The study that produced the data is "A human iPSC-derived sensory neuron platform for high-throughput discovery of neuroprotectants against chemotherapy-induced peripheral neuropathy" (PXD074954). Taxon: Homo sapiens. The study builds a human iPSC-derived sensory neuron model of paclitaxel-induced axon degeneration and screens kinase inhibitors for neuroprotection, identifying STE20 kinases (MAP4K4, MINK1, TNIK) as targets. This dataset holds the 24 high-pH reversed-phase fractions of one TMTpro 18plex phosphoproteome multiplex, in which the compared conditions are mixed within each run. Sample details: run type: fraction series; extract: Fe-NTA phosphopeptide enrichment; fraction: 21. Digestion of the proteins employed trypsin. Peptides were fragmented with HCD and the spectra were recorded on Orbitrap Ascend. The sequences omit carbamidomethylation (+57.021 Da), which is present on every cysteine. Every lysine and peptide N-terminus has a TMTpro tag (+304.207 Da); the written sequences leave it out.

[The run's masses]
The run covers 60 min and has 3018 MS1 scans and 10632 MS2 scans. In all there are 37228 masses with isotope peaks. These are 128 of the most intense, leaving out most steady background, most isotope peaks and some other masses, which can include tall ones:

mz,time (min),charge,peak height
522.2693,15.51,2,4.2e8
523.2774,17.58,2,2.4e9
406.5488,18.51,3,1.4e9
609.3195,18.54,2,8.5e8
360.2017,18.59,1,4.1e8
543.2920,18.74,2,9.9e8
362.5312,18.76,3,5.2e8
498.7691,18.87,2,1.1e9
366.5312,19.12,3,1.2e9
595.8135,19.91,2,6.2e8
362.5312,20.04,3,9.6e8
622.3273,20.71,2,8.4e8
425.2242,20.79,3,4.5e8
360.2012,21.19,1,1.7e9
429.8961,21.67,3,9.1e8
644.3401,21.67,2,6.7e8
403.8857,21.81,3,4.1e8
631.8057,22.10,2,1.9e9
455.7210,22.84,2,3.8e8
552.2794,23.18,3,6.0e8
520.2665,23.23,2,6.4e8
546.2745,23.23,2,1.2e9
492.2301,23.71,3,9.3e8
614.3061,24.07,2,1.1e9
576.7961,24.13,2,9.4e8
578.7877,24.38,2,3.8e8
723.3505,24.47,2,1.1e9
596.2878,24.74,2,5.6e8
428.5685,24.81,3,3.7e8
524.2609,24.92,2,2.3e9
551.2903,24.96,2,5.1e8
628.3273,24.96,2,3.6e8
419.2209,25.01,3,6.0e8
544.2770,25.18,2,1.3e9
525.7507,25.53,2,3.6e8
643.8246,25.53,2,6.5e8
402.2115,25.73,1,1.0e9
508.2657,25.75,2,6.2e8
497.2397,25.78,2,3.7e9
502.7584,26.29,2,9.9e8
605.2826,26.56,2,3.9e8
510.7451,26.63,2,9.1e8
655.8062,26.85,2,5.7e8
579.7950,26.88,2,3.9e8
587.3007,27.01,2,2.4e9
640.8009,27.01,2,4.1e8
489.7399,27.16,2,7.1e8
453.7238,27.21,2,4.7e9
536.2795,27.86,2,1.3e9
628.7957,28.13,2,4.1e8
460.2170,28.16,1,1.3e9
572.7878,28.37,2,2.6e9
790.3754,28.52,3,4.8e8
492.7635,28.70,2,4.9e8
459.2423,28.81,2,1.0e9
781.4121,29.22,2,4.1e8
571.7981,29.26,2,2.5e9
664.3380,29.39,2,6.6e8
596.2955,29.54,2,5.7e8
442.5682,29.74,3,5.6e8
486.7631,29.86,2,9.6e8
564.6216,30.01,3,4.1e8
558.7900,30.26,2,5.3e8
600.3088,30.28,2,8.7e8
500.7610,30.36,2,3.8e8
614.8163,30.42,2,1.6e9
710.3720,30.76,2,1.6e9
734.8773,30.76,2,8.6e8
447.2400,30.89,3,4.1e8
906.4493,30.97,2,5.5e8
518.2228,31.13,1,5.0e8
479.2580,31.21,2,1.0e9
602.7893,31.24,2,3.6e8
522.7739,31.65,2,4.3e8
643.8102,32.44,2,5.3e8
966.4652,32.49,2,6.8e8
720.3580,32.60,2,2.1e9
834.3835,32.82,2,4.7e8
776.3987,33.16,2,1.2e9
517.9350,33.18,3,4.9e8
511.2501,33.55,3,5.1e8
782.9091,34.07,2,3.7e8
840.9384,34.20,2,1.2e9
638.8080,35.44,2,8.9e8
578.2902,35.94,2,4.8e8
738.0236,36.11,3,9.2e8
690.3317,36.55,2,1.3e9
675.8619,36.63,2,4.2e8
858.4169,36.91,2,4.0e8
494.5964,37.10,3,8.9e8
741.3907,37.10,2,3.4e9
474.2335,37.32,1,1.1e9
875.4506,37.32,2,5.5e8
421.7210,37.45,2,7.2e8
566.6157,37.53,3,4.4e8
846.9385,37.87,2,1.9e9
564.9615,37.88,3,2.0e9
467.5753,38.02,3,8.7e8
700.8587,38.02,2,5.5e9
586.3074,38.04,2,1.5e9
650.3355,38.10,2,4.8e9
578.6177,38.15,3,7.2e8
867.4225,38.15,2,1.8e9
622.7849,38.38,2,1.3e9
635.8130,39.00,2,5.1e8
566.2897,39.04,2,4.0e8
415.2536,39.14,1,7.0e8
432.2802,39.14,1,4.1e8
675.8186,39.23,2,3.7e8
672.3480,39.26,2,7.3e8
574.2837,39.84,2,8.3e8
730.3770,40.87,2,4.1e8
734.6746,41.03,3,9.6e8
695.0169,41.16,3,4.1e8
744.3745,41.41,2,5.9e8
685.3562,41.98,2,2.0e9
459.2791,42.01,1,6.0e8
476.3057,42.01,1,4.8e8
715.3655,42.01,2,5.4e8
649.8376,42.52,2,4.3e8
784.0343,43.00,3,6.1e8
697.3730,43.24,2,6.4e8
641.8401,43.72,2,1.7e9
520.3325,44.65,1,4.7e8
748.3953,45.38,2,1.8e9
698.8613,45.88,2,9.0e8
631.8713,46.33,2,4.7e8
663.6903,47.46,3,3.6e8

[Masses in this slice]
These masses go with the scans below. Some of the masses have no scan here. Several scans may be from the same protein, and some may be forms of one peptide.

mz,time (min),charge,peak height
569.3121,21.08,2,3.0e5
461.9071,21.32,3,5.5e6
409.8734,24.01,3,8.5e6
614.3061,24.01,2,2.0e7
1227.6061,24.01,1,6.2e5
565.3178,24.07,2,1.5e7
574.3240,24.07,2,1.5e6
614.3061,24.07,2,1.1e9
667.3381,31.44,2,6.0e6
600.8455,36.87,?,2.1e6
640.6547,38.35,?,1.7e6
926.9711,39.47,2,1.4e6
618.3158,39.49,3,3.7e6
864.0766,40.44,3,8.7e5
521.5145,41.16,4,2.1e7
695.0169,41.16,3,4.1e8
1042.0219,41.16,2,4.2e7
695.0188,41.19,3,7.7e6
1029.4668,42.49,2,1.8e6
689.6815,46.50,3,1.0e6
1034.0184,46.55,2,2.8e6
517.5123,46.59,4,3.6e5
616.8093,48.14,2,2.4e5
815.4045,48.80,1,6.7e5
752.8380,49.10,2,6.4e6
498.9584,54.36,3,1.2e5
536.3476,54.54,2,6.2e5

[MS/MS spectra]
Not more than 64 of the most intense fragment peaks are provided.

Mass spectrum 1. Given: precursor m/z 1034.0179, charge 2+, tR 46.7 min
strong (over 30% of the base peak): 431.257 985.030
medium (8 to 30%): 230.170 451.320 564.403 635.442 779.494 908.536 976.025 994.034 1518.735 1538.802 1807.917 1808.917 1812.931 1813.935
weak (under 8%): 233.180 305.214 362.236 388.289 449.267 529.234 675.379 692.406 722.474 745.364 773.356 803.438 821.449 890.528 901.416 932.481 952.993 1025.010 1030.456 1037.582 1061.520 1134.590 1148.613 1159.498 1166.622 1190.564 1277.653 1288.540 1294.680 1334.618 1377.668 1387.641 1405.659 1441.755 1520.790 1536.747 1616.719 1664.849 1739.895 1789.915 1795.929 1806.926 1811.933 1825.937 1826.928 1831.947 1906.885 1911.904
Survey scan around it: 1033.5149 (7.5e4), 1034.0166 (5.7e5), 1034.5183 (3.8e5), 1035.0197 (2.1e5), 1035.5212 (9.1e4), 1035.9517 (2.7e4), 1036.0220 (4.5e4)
Peptide matches: {"GS[Phospho]PFQEEEGSALK": "99%"}
Source protein: Nestin (NES, P48681)
Identified fragments: 985.030 is p-H3PO4++, 431.257 is b2-H3PO4, 1538.802 is y11, 451.320 is y1, 779.494 is y5, 564.403 is y2, 1518.735 is b12-H3PO4, 908.536 is y6, 635.442 is y3, 1037.582 is y7, 1025.010 is p-H2O++, 1166.622 is y8, 305.214 is cleaved tag, 1190.564 is b8-H3PO4, 803.438 is b5-H3PO4, 1405.659 is b11-H3PO4, 1061.520 is b7-H3PO4, 1294.680 is y9, 1334.618 is b10-H3PO4, 932.481 is b6-H3PO4, 901.416 is b5, 362.236 is b1, 675.379 is b4-H3PO4, 773.356 is b4, 1520.790 is y11-H2O, 722.474 is y4, 1616.719 is b12, 1159.498 is b7, 1030.456 is b6, 1288.540 is b8, 890.528 is y6-H2O, 1277.653 is y9-NH3, 529.234 is b2, 1148.613 is y8-H2O, 745.364 is a4, 1441.755 is y10

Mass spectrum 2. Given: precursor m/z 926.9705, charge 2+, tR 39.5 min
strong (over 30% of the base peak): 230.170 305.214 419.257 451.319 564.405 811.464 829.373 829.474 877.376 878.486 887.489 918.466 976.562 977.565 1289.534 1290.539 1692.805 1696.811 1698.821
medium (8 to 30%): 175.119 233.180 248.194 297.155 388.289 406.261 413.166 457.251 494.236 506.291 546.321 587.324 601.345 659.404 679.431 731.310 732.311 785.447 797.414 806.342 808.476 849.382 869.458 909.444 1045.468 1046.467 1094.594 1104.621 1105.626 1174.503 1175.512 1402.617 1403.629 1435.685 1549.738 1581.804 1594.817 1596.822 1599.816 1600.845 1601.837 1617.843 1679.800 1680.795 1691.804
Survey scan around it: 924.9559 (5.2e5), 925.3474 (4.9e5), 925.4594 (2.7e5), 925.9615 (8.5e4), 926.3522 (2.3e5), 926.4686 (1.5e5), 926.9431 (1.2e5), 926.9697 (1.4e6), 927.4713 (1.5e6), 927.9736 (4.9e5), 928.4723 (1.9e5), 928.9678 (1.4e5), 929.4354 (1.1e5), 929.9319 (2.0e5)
Peptide matches: {"NSY[Phospho]GAPAEDIK": "99%"}
Source protein: Catenin delta-2 (CTNND2, Q9UQB3)
Identified fragments: 564.405 is y2, 451.319 is y1, 976.562 is y6, 877.376 is b5, 419.257 is b1, 1289.534 is b9, 305.214 is cleaved tag, 679.431 is y3, 849.382 is a5, 806.342 is b4, 297.155 is int GAPA, 808.476 is y4, 1174.503 is b8, 1104.621 is y8, 413.166 is int PAED, 506.291 is b2, 731.310 is b3-H2O, 1402.617 is b10, 1045.468 is b7

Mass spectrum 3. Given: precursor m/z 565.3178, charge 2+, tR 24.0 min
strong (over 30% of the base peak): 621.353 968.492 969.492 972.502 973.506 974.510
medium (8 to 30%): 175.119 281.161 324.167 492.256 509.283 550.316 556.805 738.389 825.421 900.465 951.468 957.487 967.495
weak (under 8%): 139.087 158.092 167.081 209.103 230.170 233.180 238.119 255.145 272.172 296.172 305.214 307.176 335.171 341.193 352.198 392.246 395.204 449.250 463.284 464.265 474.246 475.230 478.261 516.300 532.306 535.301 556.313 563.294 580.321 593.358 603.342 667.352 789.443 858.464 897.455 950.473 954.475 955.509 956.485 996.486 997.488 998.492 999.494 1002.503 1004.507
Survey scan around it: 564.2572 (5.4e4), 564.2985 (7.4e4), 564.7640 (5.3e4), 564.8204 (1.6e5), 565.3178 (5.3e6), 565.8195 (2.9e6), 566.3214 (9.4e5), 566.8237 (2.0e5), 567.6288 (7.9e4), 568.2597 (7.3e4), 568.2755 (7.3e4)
Peptide matches: {"SASAPAS[Dehydrated]PR": "90%"}
Source protein: Catenin delta-2 (CTNND2, Q9UQB3)
Identified fragments: 621.353 is b4, 324.167 is y3-NH3, 175.119 is y1, 550.316 is b3, 492.256 is y5-NH3, 509.283 is y5, 738.389 is y8, 556.805 is p-NH3++, 556.313 is p-H2O++, 392.246 is b1, 593.358 is a4, 272.172 is y2, 667.352 is y7, 603.342 is b4-H2O, 789.443 is b6, 580.321 is y6, 463.284 is b2, 255.145 is y5++, 341.193 is y3, 955.509 is b8, 858.464 is b7, 305.214 is cleaved tag, 335.171 is int PAS[Dehydrated]P, 158.092 is y1-NH3, 532.306 is b3-H2O, 395.204 is y4-NH3, 238.119 is int PAS[Dehydrated], 563.294 is y6-NH3

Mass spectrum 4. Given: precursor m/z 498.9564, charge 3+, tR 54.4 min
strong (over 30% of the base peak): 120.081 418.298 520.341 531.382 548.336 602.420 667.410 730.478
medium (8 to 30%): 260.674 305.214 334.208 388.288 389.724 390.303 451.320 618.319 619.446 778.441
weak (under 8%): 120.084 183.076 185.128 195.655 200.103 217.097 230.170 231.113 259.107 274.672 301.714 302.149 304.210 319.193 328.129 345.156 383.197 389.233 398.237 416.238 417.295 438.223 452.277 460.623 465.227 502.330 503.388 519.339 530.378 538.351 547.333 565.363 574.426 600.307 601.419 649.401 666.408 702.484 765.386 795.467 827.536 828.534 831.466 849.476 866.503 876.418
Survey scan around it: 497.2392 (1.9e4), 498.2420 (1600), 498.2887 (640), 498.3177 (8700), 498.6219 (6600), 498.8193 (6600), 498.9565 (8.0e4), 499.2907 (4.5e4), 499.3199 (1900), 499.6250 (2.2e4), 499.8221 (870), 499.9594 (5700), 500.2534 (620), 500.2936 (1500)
Peptide matches: {"IIAQFS[Phospho]K": "99%"}
Source protein: NHS-like protein 2 (NHSL2, Q5HYW2) (or a close relative)
Identified fragments: 120.081 is F immonium, 531.382 is b2, 418.298 is b1, 602.420 is b3, 667.410 is y3-H3PO4, 520.341 is y2-H3PO4, 730.478 is b4, 451.320 is y1, 390.303 is a1, 305.214 is cleaved tag, 618.319 is y2, 334.208 is y3-H3PO4++, 260.674 is y2-H3PO4++, 200.103 is int AQ, 702.484 is a4, 383.197 is y3++, 503.388 is a2, 438.223 is y4-H2O++, 795.467 is y4-H3PO4, 574.426 is a3, 765.386 is y3, 398.237 is y4-H3PO4++, 185.128 is int IA, 866.503 is y5-H3PO4, 600.307 is y2-H2O, 876.418 is y4-NH3

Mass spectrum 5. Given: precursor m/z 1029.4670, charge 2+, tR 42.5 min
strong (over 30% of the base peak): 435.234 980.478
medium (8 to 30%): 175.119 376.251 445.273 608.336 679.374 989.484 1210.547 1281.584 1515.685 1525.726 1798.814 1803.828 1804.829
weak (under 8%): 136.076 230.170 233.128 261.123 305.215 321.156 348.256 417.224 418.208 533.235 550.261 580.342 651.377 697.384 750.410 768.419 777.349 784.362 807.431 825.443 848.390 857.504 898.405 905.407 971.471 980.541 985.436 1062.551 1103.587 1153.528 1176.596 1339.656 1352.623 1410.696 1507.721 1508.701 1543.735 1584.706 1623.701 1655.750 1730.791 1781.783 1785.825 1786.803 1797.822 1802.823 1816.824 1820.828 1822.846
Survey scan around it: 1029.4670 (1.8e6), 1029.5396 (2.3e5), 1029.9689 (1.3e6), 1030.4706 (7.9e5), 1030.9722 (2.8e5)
Peptide matches: {"AS[Phospho]YAAGPASNYADPYR": "99%"}
Source protein: Catenin delta-2 (CTNND2, Q9UQB3)
Identified fragments: 435.234 is y3, 980.478 is p-H3PO4++, 1525.726 is b13-H3PO4, 1210.547 is y11, 175.119 is y1, 679.374 is b4-H3PO4, 376.251 is b1, 1281.584 is y12, 1515.685 is y14, 445.273 is b2-H3PO4, 608.336 is b3-H3PO4, 750.410 is b5-H3PO4, 807.431 is b6-H3PO4, 1153.528 is y10, 1584.706 is y15-H3PO4, 1352.623 is y13, 418.208 is y3-NH3, 848.390 is b5, 777.349 is b4, 348.256 is a1, 305.215 is cleaved tag, 1623.701 is b13, 233.128 is int PY-CO, 321.156 is y2-NH3, 1062.551 is b9-H3PO4, 261.123 is int PY, 1785.825 is b15-H3PO4, 985.436 is y8, 1339.656 is b11-H3PO4, 1410.696 is b12-H3PO4, 417.224 is y3-H2O, 898.405 is y7, 136.076 is Y immonium, 784.362 is y6, 533.235 is y4-NH3, 550.261 is y4, 905.407 is b6, 1176.596 is b10-H3PO4

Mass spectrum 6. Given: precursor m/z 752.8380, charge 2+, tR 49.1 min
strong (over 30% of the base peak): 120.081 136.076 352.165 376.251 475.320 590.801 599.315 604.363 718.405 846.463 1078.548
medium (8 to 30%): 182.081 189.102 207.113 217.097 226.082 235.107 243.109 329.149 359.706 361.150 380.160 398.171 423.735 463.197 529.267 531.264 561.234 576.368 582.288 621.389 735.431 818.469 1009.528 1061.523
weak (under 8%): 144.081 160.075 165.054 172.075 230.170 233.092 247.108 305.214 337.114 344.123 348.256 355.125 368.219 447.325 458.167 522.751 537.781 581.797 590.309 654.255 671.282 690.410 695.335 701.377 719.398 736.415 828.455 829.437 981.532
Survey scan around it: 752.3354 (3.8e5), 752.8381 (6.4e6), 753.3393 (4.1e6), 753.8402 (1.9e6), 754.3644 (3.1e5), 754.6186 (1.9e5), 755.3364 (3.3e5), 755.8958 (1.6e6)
Peptide matches: {"AVENQYS[Phospho]FY": "99%"}
Source protein: SH2B adapter protein 2 (SH2B2, O14492)
Identified fragments: 846.463 is b5, 604.363 is b3, 475.320 is b2, 136.076 is Y immonium, 120.081 is F immonium, 718.405 is b4, 376.251 is b1, 1078.548 is b7-H3PO4, 818.469 is a5, 561.234 is y4-H3PO4, 182.081 is y1, 329.149 is y2, 1009.528 is b6, 243.109 is int NQ, 576.368 is a3, 398.171 is y3-H3PO4, 447.325 is a2, 690.410 is a4, 981.532 is a6, 829.437 is b5-NH3, 348.256 is a1, 828.455 is b5-H2O, 305.214 is cleaved tag, 701.377 is b4-NH3

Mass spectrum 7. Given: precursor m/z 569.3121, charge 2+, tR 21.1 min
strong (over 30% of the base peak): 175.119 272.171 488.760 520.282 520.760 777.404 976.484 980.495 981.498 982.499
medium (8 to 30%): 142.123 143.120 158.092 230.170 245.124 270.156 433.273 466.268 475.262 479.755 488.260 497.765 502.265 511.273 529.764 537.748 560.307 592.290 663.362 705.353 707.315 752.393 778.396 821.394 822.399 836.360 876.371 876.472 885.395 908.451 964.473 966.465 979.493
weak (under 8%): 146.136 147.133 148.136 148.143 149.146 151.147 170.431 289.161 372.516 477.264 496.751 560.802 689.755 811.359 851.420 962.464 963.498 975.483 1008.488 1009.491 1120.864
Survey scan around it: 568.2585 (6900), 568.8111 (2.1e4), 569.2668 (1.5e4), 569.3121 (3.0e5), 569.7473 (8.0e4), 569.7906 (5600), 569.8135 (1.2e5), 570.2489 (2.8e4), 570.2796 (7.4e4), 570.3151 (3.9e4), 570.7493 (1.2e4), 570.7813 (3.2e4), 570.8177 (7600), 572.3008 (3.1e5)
Peptide matches: {"QTENVSR": "65%"}
Source protein: Microtubule-associated protein 1S (MAP1S, Q66K74), if the peptide is right
Identified fragments: 175.119 is y1, 777.404 is b4, 158.092 is y1-NH3, 876.472 is b5, 560.307 is p-H2O++, 705.353 is y6, 663.362 is b3, 475.262 is y4, 245.124 is y2-NH3, 433.273 is b1, 560.802 is p-NH3++, 963.498 is b6

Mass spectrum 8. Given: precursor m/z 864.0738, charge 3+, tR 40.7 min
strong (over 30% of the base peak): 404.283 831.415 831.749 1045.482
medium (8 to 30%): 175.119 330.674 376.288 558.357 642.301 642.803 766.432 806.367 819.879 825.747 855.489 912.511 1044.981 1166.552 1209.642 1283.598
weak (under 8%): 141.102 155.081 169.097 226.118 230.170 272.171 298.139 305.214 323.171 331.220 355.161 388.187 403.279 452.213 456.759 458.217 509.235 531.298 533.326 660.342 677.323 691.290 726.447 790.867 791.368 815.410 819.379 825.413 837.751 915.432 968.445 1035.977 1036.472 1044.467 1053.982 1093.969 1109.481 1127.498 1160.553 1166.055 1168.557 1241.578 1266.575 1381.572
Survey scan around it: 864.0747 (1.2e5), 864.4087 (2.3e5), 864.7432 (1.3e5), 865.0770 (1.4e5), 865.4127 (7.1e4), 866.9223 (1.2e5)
Peptide matches: {"VPGPAEGPAEPAAEAS[Phospho]DEAERR": "99%"}
Source protein: Transmembrane protein 132A (TMEM132A, Q24JP5)
Identified fragments: 831.749 is p-H3PO4+++ 13C, 404.283 is b1, 1045.482 is y21-H3PO4++ 13C, 831.415 is p-H3PO4+++, 1044.981 is y21-H3PO4++, 642.803 is y12-H3PO4++ 13C, 642.301 is y12-H3PO4++, 376.288 is a1, 558.357 is b3, 912.511 is b7, 1283.598 is y12-H3PO4, 819.879 is y16-H3PO4++ 13C, 855.489 is b6, 175.119 is y1, 330.674 is y5++, 1209.642 is b10, 305.214 is cleaved tag, 298.139 is int PAE, 819.379 is y16-H3PO4++, 452.213 is int PGPAE, 660.342 is y5, 169.097 is int PA, 726.447 is b5, 331.220 is y2, 691.290 is y12++, 355.161 is int GPAE, 791.368 is y15-H3PO4++ 13C, 141.102 is int PA-CO, 323.171 is int PGPA, 226.118 is int GPA, 509.235 is int PGPAEG, 458.217 is y8-H3PO4++, 155.081 is int PG, 1381.572 is y12, 915.432 is y8-H3PO4, 790.867 is y15-H3PO4++, 388.187 is y6++, 1093.969 is y21++, 531.298 is y4, 1044.467 is y9-H3PO4

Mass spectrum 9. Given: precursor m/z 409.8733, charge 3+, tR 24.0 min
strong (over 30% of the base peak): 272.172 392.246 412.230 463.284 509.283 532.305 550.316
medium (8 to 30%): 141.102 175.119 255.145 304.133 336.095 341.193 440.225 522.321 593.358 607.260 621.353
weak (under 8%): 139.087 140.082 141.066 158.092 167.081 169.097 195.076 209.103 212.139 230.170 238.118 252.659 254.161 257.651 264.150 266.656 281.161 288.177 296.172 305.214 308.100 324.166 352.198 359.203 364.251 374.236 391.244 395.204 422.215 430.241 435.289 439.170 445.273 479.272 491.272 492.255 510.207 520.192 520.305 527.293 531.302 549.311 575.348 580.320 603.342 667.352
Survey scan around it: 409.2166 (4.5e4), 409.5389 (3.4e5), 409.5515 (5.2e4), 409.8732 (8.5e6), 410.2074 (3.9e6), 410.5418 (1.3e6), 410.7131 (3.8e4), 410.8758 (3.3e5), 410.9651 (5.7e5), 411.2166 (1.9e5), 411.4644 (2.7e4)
Against scan 3, this peptide measures about 97.98 Da heavier. Recurring here: that scan's b1, b2, b3, b4, y1 and y2. Shifted by that mass, divided by the ion's charge: that scan's y3 to 439.170, y5 to 607.260, y5++ to 304.133.
Peptide matches: {"SASAPAS[Phospho]PR": "99%"}
Source protein: Catenin delta-2 (CTNND2, Q9UQB3)
Identified fragments: 509.283 is y5-H3PO4, 532.305 is b3-H2O, 272.172 is y2, 550.316 is b3, 412.230 is y4-H3PO4, 392.246 is b1, 463.284 is b2, 304.133 is y5++, 255.145 is y2-NH3, 607.260 is y5, 175.119 is y1, 522.321 is a3, 341.193 is y3-H3PO4, 621.353 is b4, 141.102 is int AP-CO, 336.095 is int PAS[Phospho], 593.358 is a4, 435.289 is a2, 169.097 is int AP, 510.207 is y4, 580.320 is y6-H3PO4, 603.342 is b4-H2O, 305.214 is cleaved tag, 445.273 is b2-H2O, 439.170 is y3, 158.092 is y1-NH3, 364.251 is a1, 254.161 is y2-H2O, 667.352 is y7-H3PO4

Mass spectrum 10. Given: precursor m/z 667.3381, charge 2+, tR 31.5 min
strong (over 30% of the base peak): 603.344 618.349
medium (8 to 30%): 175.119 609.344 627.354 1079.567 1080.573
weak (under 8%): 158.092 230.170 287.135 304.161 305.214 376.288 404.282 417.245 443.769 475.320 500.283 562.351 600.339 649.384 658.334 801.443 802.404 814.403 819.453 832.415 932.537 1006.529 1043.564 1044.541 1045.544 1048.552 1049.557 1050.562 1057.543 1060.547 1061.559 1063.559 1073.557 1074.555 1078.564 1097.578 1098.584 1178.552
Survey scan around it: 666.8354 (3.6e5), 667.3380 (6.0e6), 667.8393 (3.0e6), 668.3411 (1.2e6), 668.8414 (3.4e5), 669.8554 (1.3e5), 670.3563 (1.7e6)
Peptide matches: {"VASSST[Phospho]IER": "80%", "VASSS[Phospho]TIER": "20%"}
Source protein: Catenin delta-2 (CTNND2, Q9UQB3)
Identified fragments for the first candidate: 618.349 is p-H3PO4++, 175.119 is y1, 404.282 is b1, 819.453 is b6-H3PO4, 417.245 is y3, 832.415 is y8-H3PO4, 304.161 is y2, 649.384 is b4, 475.320 is b2, 376.288 is a1, 932.537 is b7-H3PO4, 658.334 is p-H2O++, 562.351 is b3, 305.214 is cleaved tag, 158.092 is y1-NH3, 287.135 is y2-NH3, 500.283 is y4-H3PO4

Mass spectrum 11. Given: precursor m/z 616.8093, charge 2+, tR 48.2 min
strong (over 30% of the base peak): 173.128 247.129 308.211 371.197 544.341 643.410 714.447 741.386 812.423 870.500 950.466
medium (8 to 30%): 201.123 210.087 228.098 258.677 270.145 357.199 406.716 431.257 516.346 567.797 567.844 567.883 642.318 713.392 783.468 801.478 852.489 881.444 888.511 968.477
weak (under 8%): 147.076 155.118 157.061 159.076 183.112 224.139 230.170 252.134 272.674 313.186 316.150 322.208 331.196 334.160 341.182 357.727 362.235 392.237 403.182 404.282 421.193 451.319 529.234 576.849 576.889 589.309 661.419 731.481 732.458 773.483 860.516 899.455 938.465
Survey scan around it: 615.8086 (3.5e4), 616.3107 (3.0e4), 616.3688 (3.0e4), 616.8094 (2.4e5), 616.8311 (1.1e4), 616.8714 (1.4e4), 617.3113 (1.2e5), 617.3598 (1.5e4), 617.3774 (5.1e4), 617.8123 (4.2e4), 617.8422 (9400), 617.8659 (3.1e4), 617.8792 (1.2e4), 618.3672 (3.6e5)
Peptide matches: {"GS[Phospho]LVASSLD": "99%"}
Source protein: Protein KIBRA (WWC1, Q8IX03)
Identified fragments: 544.341 is b3-H3PO4, 741.386 is b4, 643.410 is b4-H3PO4, 173.128 is int SL-CO, 247.129 is y2, 714.447 is b5-H3PO4, 812.423 is b5, 642.318 is b3, 431.257 is b2-H3PO4, 968.477 is b7-H2O, 713.392 is a4, 881.444 is b6-H2O, 201.123 is int SL, 801.478 is b6-H3PO4, 888.511 is b7-H3PO4, 362.235 is b1, 316.150 is y3-H2O, 334.160 is y3, 529.234 is b2, 159.076 is int AS, 403.182 is y4-H2O, 421.193 is y4, 899.455 is b6, 183.112 is int SL-H2O

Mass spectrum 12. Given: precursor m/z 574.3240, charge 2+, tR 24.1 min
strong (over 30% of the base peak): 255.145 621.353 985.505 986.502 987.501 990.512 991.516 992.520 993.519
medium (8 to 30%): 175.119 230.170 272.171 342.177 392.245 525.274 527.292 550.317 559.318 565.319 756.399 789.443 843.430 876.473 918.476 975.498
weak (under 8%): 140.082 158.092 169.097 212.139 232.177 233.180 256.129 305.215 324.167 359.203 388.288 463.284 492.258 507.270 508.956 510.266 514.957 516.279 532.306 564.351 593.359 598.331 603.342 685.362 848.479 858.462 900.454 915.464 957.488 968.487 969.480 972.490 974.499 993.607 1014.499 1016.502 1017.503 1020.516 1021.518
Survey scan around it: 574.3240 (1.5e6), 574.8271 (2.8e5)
Against scan 3, the neutral mass is about 18.01 Da heavier. The peaks in common include scan 3's b1, b2, b3, b4, b6, y1 and y2. Moved by the same mass: scan 3's b7 to 876.473, y3 to 359.203, y5 to 527.292, y6 to 598.331, y7 to 685.362.
Peptide matches: {"SASAPASPR": "99%"}
Source protein: Catenin delta-2 (CTNND2, Q9UQB3)
Identified fragments: 621.353 is b4, 255.145 is y2-NH3, 876.473 is b7, 565.319 is p-H2O++, 789.443 is b6, 175.119 is y1, 550.317 is b3, 527.292 is y5, 756.399 is y8, 272.171 is y2, 392.245 is b1, 342.177 is y3-NH3, 256.129 is int SAP, 858.462 is b7-H2O, 510.266 is y5-NH3, 685.362 is y7, 598.331 is y6, 158.092 is y1-NH3, 463.284 is b2, 305.215 is cleaved tag, 848.479 is a7, 603.342 is b4-H2O, 359.203 is y3, 532.306 is b3-H2O, 593.359 is a4

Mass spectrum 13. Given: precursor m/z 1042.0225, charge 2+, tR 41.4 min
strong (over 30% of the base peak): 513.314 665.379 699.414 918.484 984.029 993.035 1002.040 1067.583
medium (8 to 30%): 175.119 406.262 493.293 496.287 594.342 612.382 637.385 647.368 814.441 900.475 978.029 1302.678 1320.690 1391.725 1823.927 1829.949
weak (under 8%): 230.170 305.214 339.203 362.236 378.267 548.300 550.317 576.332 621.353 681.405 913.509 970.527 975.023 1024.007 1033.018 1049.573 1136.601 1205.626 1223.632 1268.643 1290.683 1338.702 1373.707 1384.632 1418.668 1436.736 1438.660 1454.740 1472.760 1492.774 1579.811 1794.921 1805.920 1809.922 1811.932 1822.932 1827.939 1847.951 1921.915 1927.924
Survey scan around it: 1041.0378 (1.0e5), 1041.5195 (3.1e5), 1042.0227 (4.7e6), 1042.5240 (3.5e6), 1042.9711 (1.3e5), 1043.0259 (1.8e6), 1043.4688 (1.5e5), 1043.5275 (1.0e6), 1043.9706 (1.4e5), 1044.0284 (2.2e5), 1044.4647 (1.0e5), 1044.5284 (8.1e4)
Peptide matches: {"TSTAPSS[Phospho]PGVDSVPLQR": "95%"}
Source protein: Catenin delta-2 (CTNND2, Q9UQB3)
Identified fragments: 993.035 is p-H3PO4++, 1067.583 is y10, 699.414 is y6, 665.379 is b4, 918.484 is b7-H3PO4, 513.314 is y4, 1320.690 is y13-H3PO4, 594.342 is b3, 175.119 is y1, 406.262 is b1, 814.441 is y7, 496.287 is y4-NH3, 493.293 is b2, 647.368 is b4-H2O, 612.382 is y5, 637.385 is a4, 1391.725 is y14-H3PO4, 1579.811 is y16-H3PO4, 1033.018 is p-H2O++, 576.332 is b3-H2O, 1418.668 is y13, 1049.573 is y10-H2O, 305.214 is cleaved tag, 1136.601 is y11-H3PO4, 913.509 is y8, 339.203 is int PLQ, 378.267 is a1, 681.405 is y6-H2O, 1384.632 is b11, 1472.760 is b13-H3PO4, 970.527 is y9, 1492.774 is y15-H3PO4, 1223.632 is y12-H3PO4

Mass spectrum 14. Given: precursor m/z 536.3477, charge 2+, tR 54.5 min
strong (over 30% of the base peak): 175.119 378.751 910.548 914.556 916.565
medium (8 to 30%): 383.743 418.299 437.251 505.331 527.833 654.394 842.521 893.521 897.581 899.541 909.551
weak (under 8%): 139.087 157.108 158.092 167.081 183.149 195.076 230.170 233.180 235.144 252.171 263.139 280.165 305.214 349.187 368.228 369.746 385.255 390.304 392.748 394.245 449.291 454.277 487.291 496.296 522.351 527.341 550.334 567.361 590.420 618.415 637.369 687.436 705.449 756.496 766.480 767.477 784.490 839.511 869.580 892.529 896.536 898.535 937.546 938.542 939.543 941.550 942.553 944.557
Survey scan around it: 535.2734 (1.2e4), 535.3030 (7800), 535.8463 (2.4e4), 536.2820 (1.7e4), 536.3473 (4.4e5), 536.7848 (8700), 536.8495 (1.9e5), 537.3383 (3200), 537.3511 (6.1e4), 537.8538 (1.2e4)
Peptide matches: {"LSLS[Dehydrated]PLR": "90%"}
Source protein: Microtubule-associated protein 1S (MAP1S, Q66K74)
Identified fragments: 175.119 is y1, 418.299 is b1, 654.394 is y6, 897.581 is b6, 527.833 is p-NH3++, 505.331 is b2, 437.251 is y4-NH3, 158.092 is y1-NH3, 527.341 is p-H2O++, 385.255 is y3, 390.304 is a1, 687.436 is b4, 784.490 is b5, 454.277 is y4, 567.361 is y5, 869.580 is a6, 618.415 is b3, 280.165 is int LS[Dehydrated]P, 305.214 is cleaved tag, 368.228 is y3-NH3, 766.480 is b5-H2O, 756.496 is a5, 550.334 is y5-NH3, 157.108 is y1-H2O, 637.369 is y6-NH3, 590.420 is a3

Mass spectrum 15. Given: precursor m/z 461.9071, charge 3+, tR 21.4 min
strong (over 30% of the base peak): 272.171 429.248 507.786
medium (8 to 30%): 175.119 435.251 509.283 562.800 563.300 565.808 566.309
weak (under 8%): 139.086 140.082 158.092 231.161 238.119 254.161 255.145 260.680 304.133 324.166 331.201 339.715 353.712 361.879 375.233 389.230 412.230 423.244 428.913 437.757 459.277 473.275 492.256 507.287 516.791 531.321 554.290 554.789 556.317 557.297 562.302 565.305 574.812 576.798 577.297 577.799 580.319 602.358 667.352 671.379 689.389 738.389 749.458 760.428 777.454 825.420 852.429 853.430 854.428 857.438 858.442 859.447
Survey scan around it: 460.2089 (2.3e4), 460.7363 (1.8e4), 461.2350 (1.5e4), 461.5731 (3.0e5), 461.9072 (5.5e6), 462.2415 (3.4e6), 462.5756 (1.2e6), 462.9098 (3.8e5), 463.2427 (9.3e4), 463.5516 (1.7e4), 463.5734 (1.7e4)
Against scan 9, this peptide measures about 156.10 Da heavier. Shared peaks include scan 9's y1, y2 and y5++. Moved by the same mass: that scan's b4 to 777.454 (b5 here).
Peptide matches: {"RSASAPAS[Phospho]PR": "99%"}
Source protein: Catenin delta-2 (CTNND2, Q9UQB3)
Identified fragments: 429.248 is p-H3PO4+++, 272.171 is y2, 507.786 is b8-H3PO4++, 175.119 is y1, 509.283 is y5-H3PO4, 255.145 is y2-NH3, 389.230 is b5++, 437.757 is b6++, 825.420 is y9-H3PO4, 777.454 is b5, 473.275 is b7++, 760.428 is b5-NH3, 158.092 is y1-NH3, 580.319 is y6-H3PO4, 231.161 is b1++, 689.389 is b4-NH3, 738.389 is y8-H3PO4, 667.352 is y7-H3PO4, 531.321 is b2-NH3, 412.230 is y4-H3PO4, 556.317 is b9-H3PO4++, 353.712 is b4++, 254.161 is y2-H2O, 749.458 is a5, 602.358 is b3-NH3, 304.133 is y5++

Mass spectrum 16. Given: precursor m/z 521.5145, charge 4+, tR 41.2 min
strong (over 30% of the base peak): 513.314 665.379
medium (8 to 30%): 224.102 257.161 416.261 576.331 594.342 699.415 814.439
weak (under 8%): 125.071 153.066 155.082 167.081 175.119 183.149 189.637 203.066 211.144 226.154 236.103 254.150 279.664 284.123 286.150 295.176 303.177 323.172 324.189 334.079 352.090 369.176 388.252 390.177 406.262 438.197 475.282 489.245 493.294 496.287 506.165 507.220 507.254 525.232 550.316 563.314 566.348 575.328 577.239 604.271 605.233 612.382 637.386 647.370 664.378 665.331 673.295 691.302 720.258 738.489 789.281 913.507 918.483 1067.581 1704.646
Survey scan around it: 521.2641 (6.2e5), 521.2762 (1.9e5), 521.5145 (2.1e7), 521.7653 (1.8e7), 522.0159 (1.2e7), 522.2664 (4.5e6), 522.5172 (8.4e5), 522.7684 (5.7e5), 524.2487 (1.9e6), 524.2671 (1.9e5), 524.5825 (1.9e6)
Same neutral mass as scan 13, in a different charge state and at about the same time. Recurring here: scan 13's b4, y1, y4, y5, y6, y7, y8 and y10.
Peptide matches: {"TSTAPSS[Phospho]PGVDSVPLQR": "80%", "TSTAPS[Phospho]SPGVDSVPLQR": "20%"}
Source protein: Catenin delta-2 (CTNND2, Q9UQB3)
Identified fragments for the first candidate: 513.314 is y4, 665.379 is b4, 576.331 is b3-H2O, 594.342 is b3, 257.161 is y4++, 814.439 is y7, 699.415 is y6, 416.261 is y3, 637.386 is a4, 647.370 is b4-H2O, 493.294 is b2, 506.165 is int PSS[Phospho]PG, 918.483 is b7-H3PO4, 496.287 is y4-NH3, 406.262 is b1, 175.119 is y1, 369.176 is int PGVD, 1067.581 is y10, 183.149 is int PL-CO, 913.507 is y8, 352.090 is int PSS[Phospho], 303.177 is y2, 612.382 is y5, 605.233 is int PSS[Phospho]PGV, 155.082 is int PG, 286.150 is y2-NH3, 254.150 is int PGV, 475.282 is b2-H2O, 566.348 is a3, 203.066 is int DS, 334.079 is int PSS[Phospho]-H2O, 211.144 is int PL

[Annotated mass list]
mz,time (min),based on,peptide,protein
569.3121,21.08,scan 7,QTENVSR (uncertain),"MAP1S, if the peptide is right"
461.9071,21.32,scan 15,RSASAPAS[Phospho]PR,CTNND2
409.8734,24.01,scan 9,SASAPAS[Phospho]PR,CTNND2
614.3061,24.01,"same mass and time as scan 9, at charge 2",SASAPAS[Phospho]PR,CTNND2
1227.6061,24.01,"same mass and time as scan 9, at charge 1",SASAPAS[Phospho]PR,CTNND2
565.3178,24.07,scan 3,SASAPAS[Dehydrated]PR,CTNND2
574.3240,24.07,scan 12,SASAPASPR,CTNND2
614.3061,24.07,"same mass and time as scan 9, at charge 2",SASAPAS[Phospho]PR,CTNND2
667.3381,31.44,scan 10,VASSST[Phospho]IER (site uncertain),CTNND2
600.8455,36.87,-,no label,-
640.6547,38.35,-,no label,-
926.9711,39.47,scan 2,NSY[Phospho]GAPAEDIK,CTNND2
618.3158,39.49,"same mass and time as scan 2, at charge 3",NSY[Phospho]GAPAEDIK,CTNND2
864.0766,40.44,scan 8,VPGPAEGPAEPAAEAS[Phospho]DEAERR,TMEM132A
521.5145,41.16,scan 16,TSTAPSS[Phospho]PGVDSVPLQR (site uncertain),CTNND2
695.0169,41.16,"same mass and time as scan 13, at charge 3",TSTAPSS[Phospho]PGVDSVPLQR,CTNND2
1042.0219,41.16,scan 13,TSTAPSS[Phospho]PGVDSVPLQR,CTNND2
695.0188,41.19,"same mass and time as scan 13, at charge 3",TSTAPSS[Phospho]PGVDSVPLQR,CTNND2
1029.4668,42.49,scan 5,AS[Phospho]YAAGPASNYADPYR,CTNND2
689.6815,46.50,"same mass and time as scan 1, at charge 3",GS[Phospho]PFQEEEGSALK,NES
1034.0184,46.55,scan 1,GS[Phospho]PFQEEEGSALK,NES
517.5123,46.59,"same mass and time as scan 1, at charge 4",GS[Phospho]PFQEEEGSALK,NES
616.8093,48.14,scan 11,GS[Phospho]LVASSLD,WWC1
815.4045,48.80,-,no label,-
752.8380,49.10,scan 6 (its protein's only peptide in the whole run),AVENQYS[Phospho]FY,SH2B2 (rests on one peptide)
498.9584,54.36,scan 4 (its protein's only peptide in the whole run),IIAQFS[Phospho]K,NHSL2 (or a close relative) (rests on one peptide)
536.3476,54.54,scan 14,LSLS[Dehydrated]PLR,MAP1S

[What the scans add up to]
- Scans 2, 3, 5, 9, 10, 12, 13, 15 and 16: 6 peptides of Catenin delta-2 (CTNND2, Q9UQB3). These scans cover residues 455-471, 489-504, 1037-1045, 1069-1078 and 1126-1136 of its 1225 residues.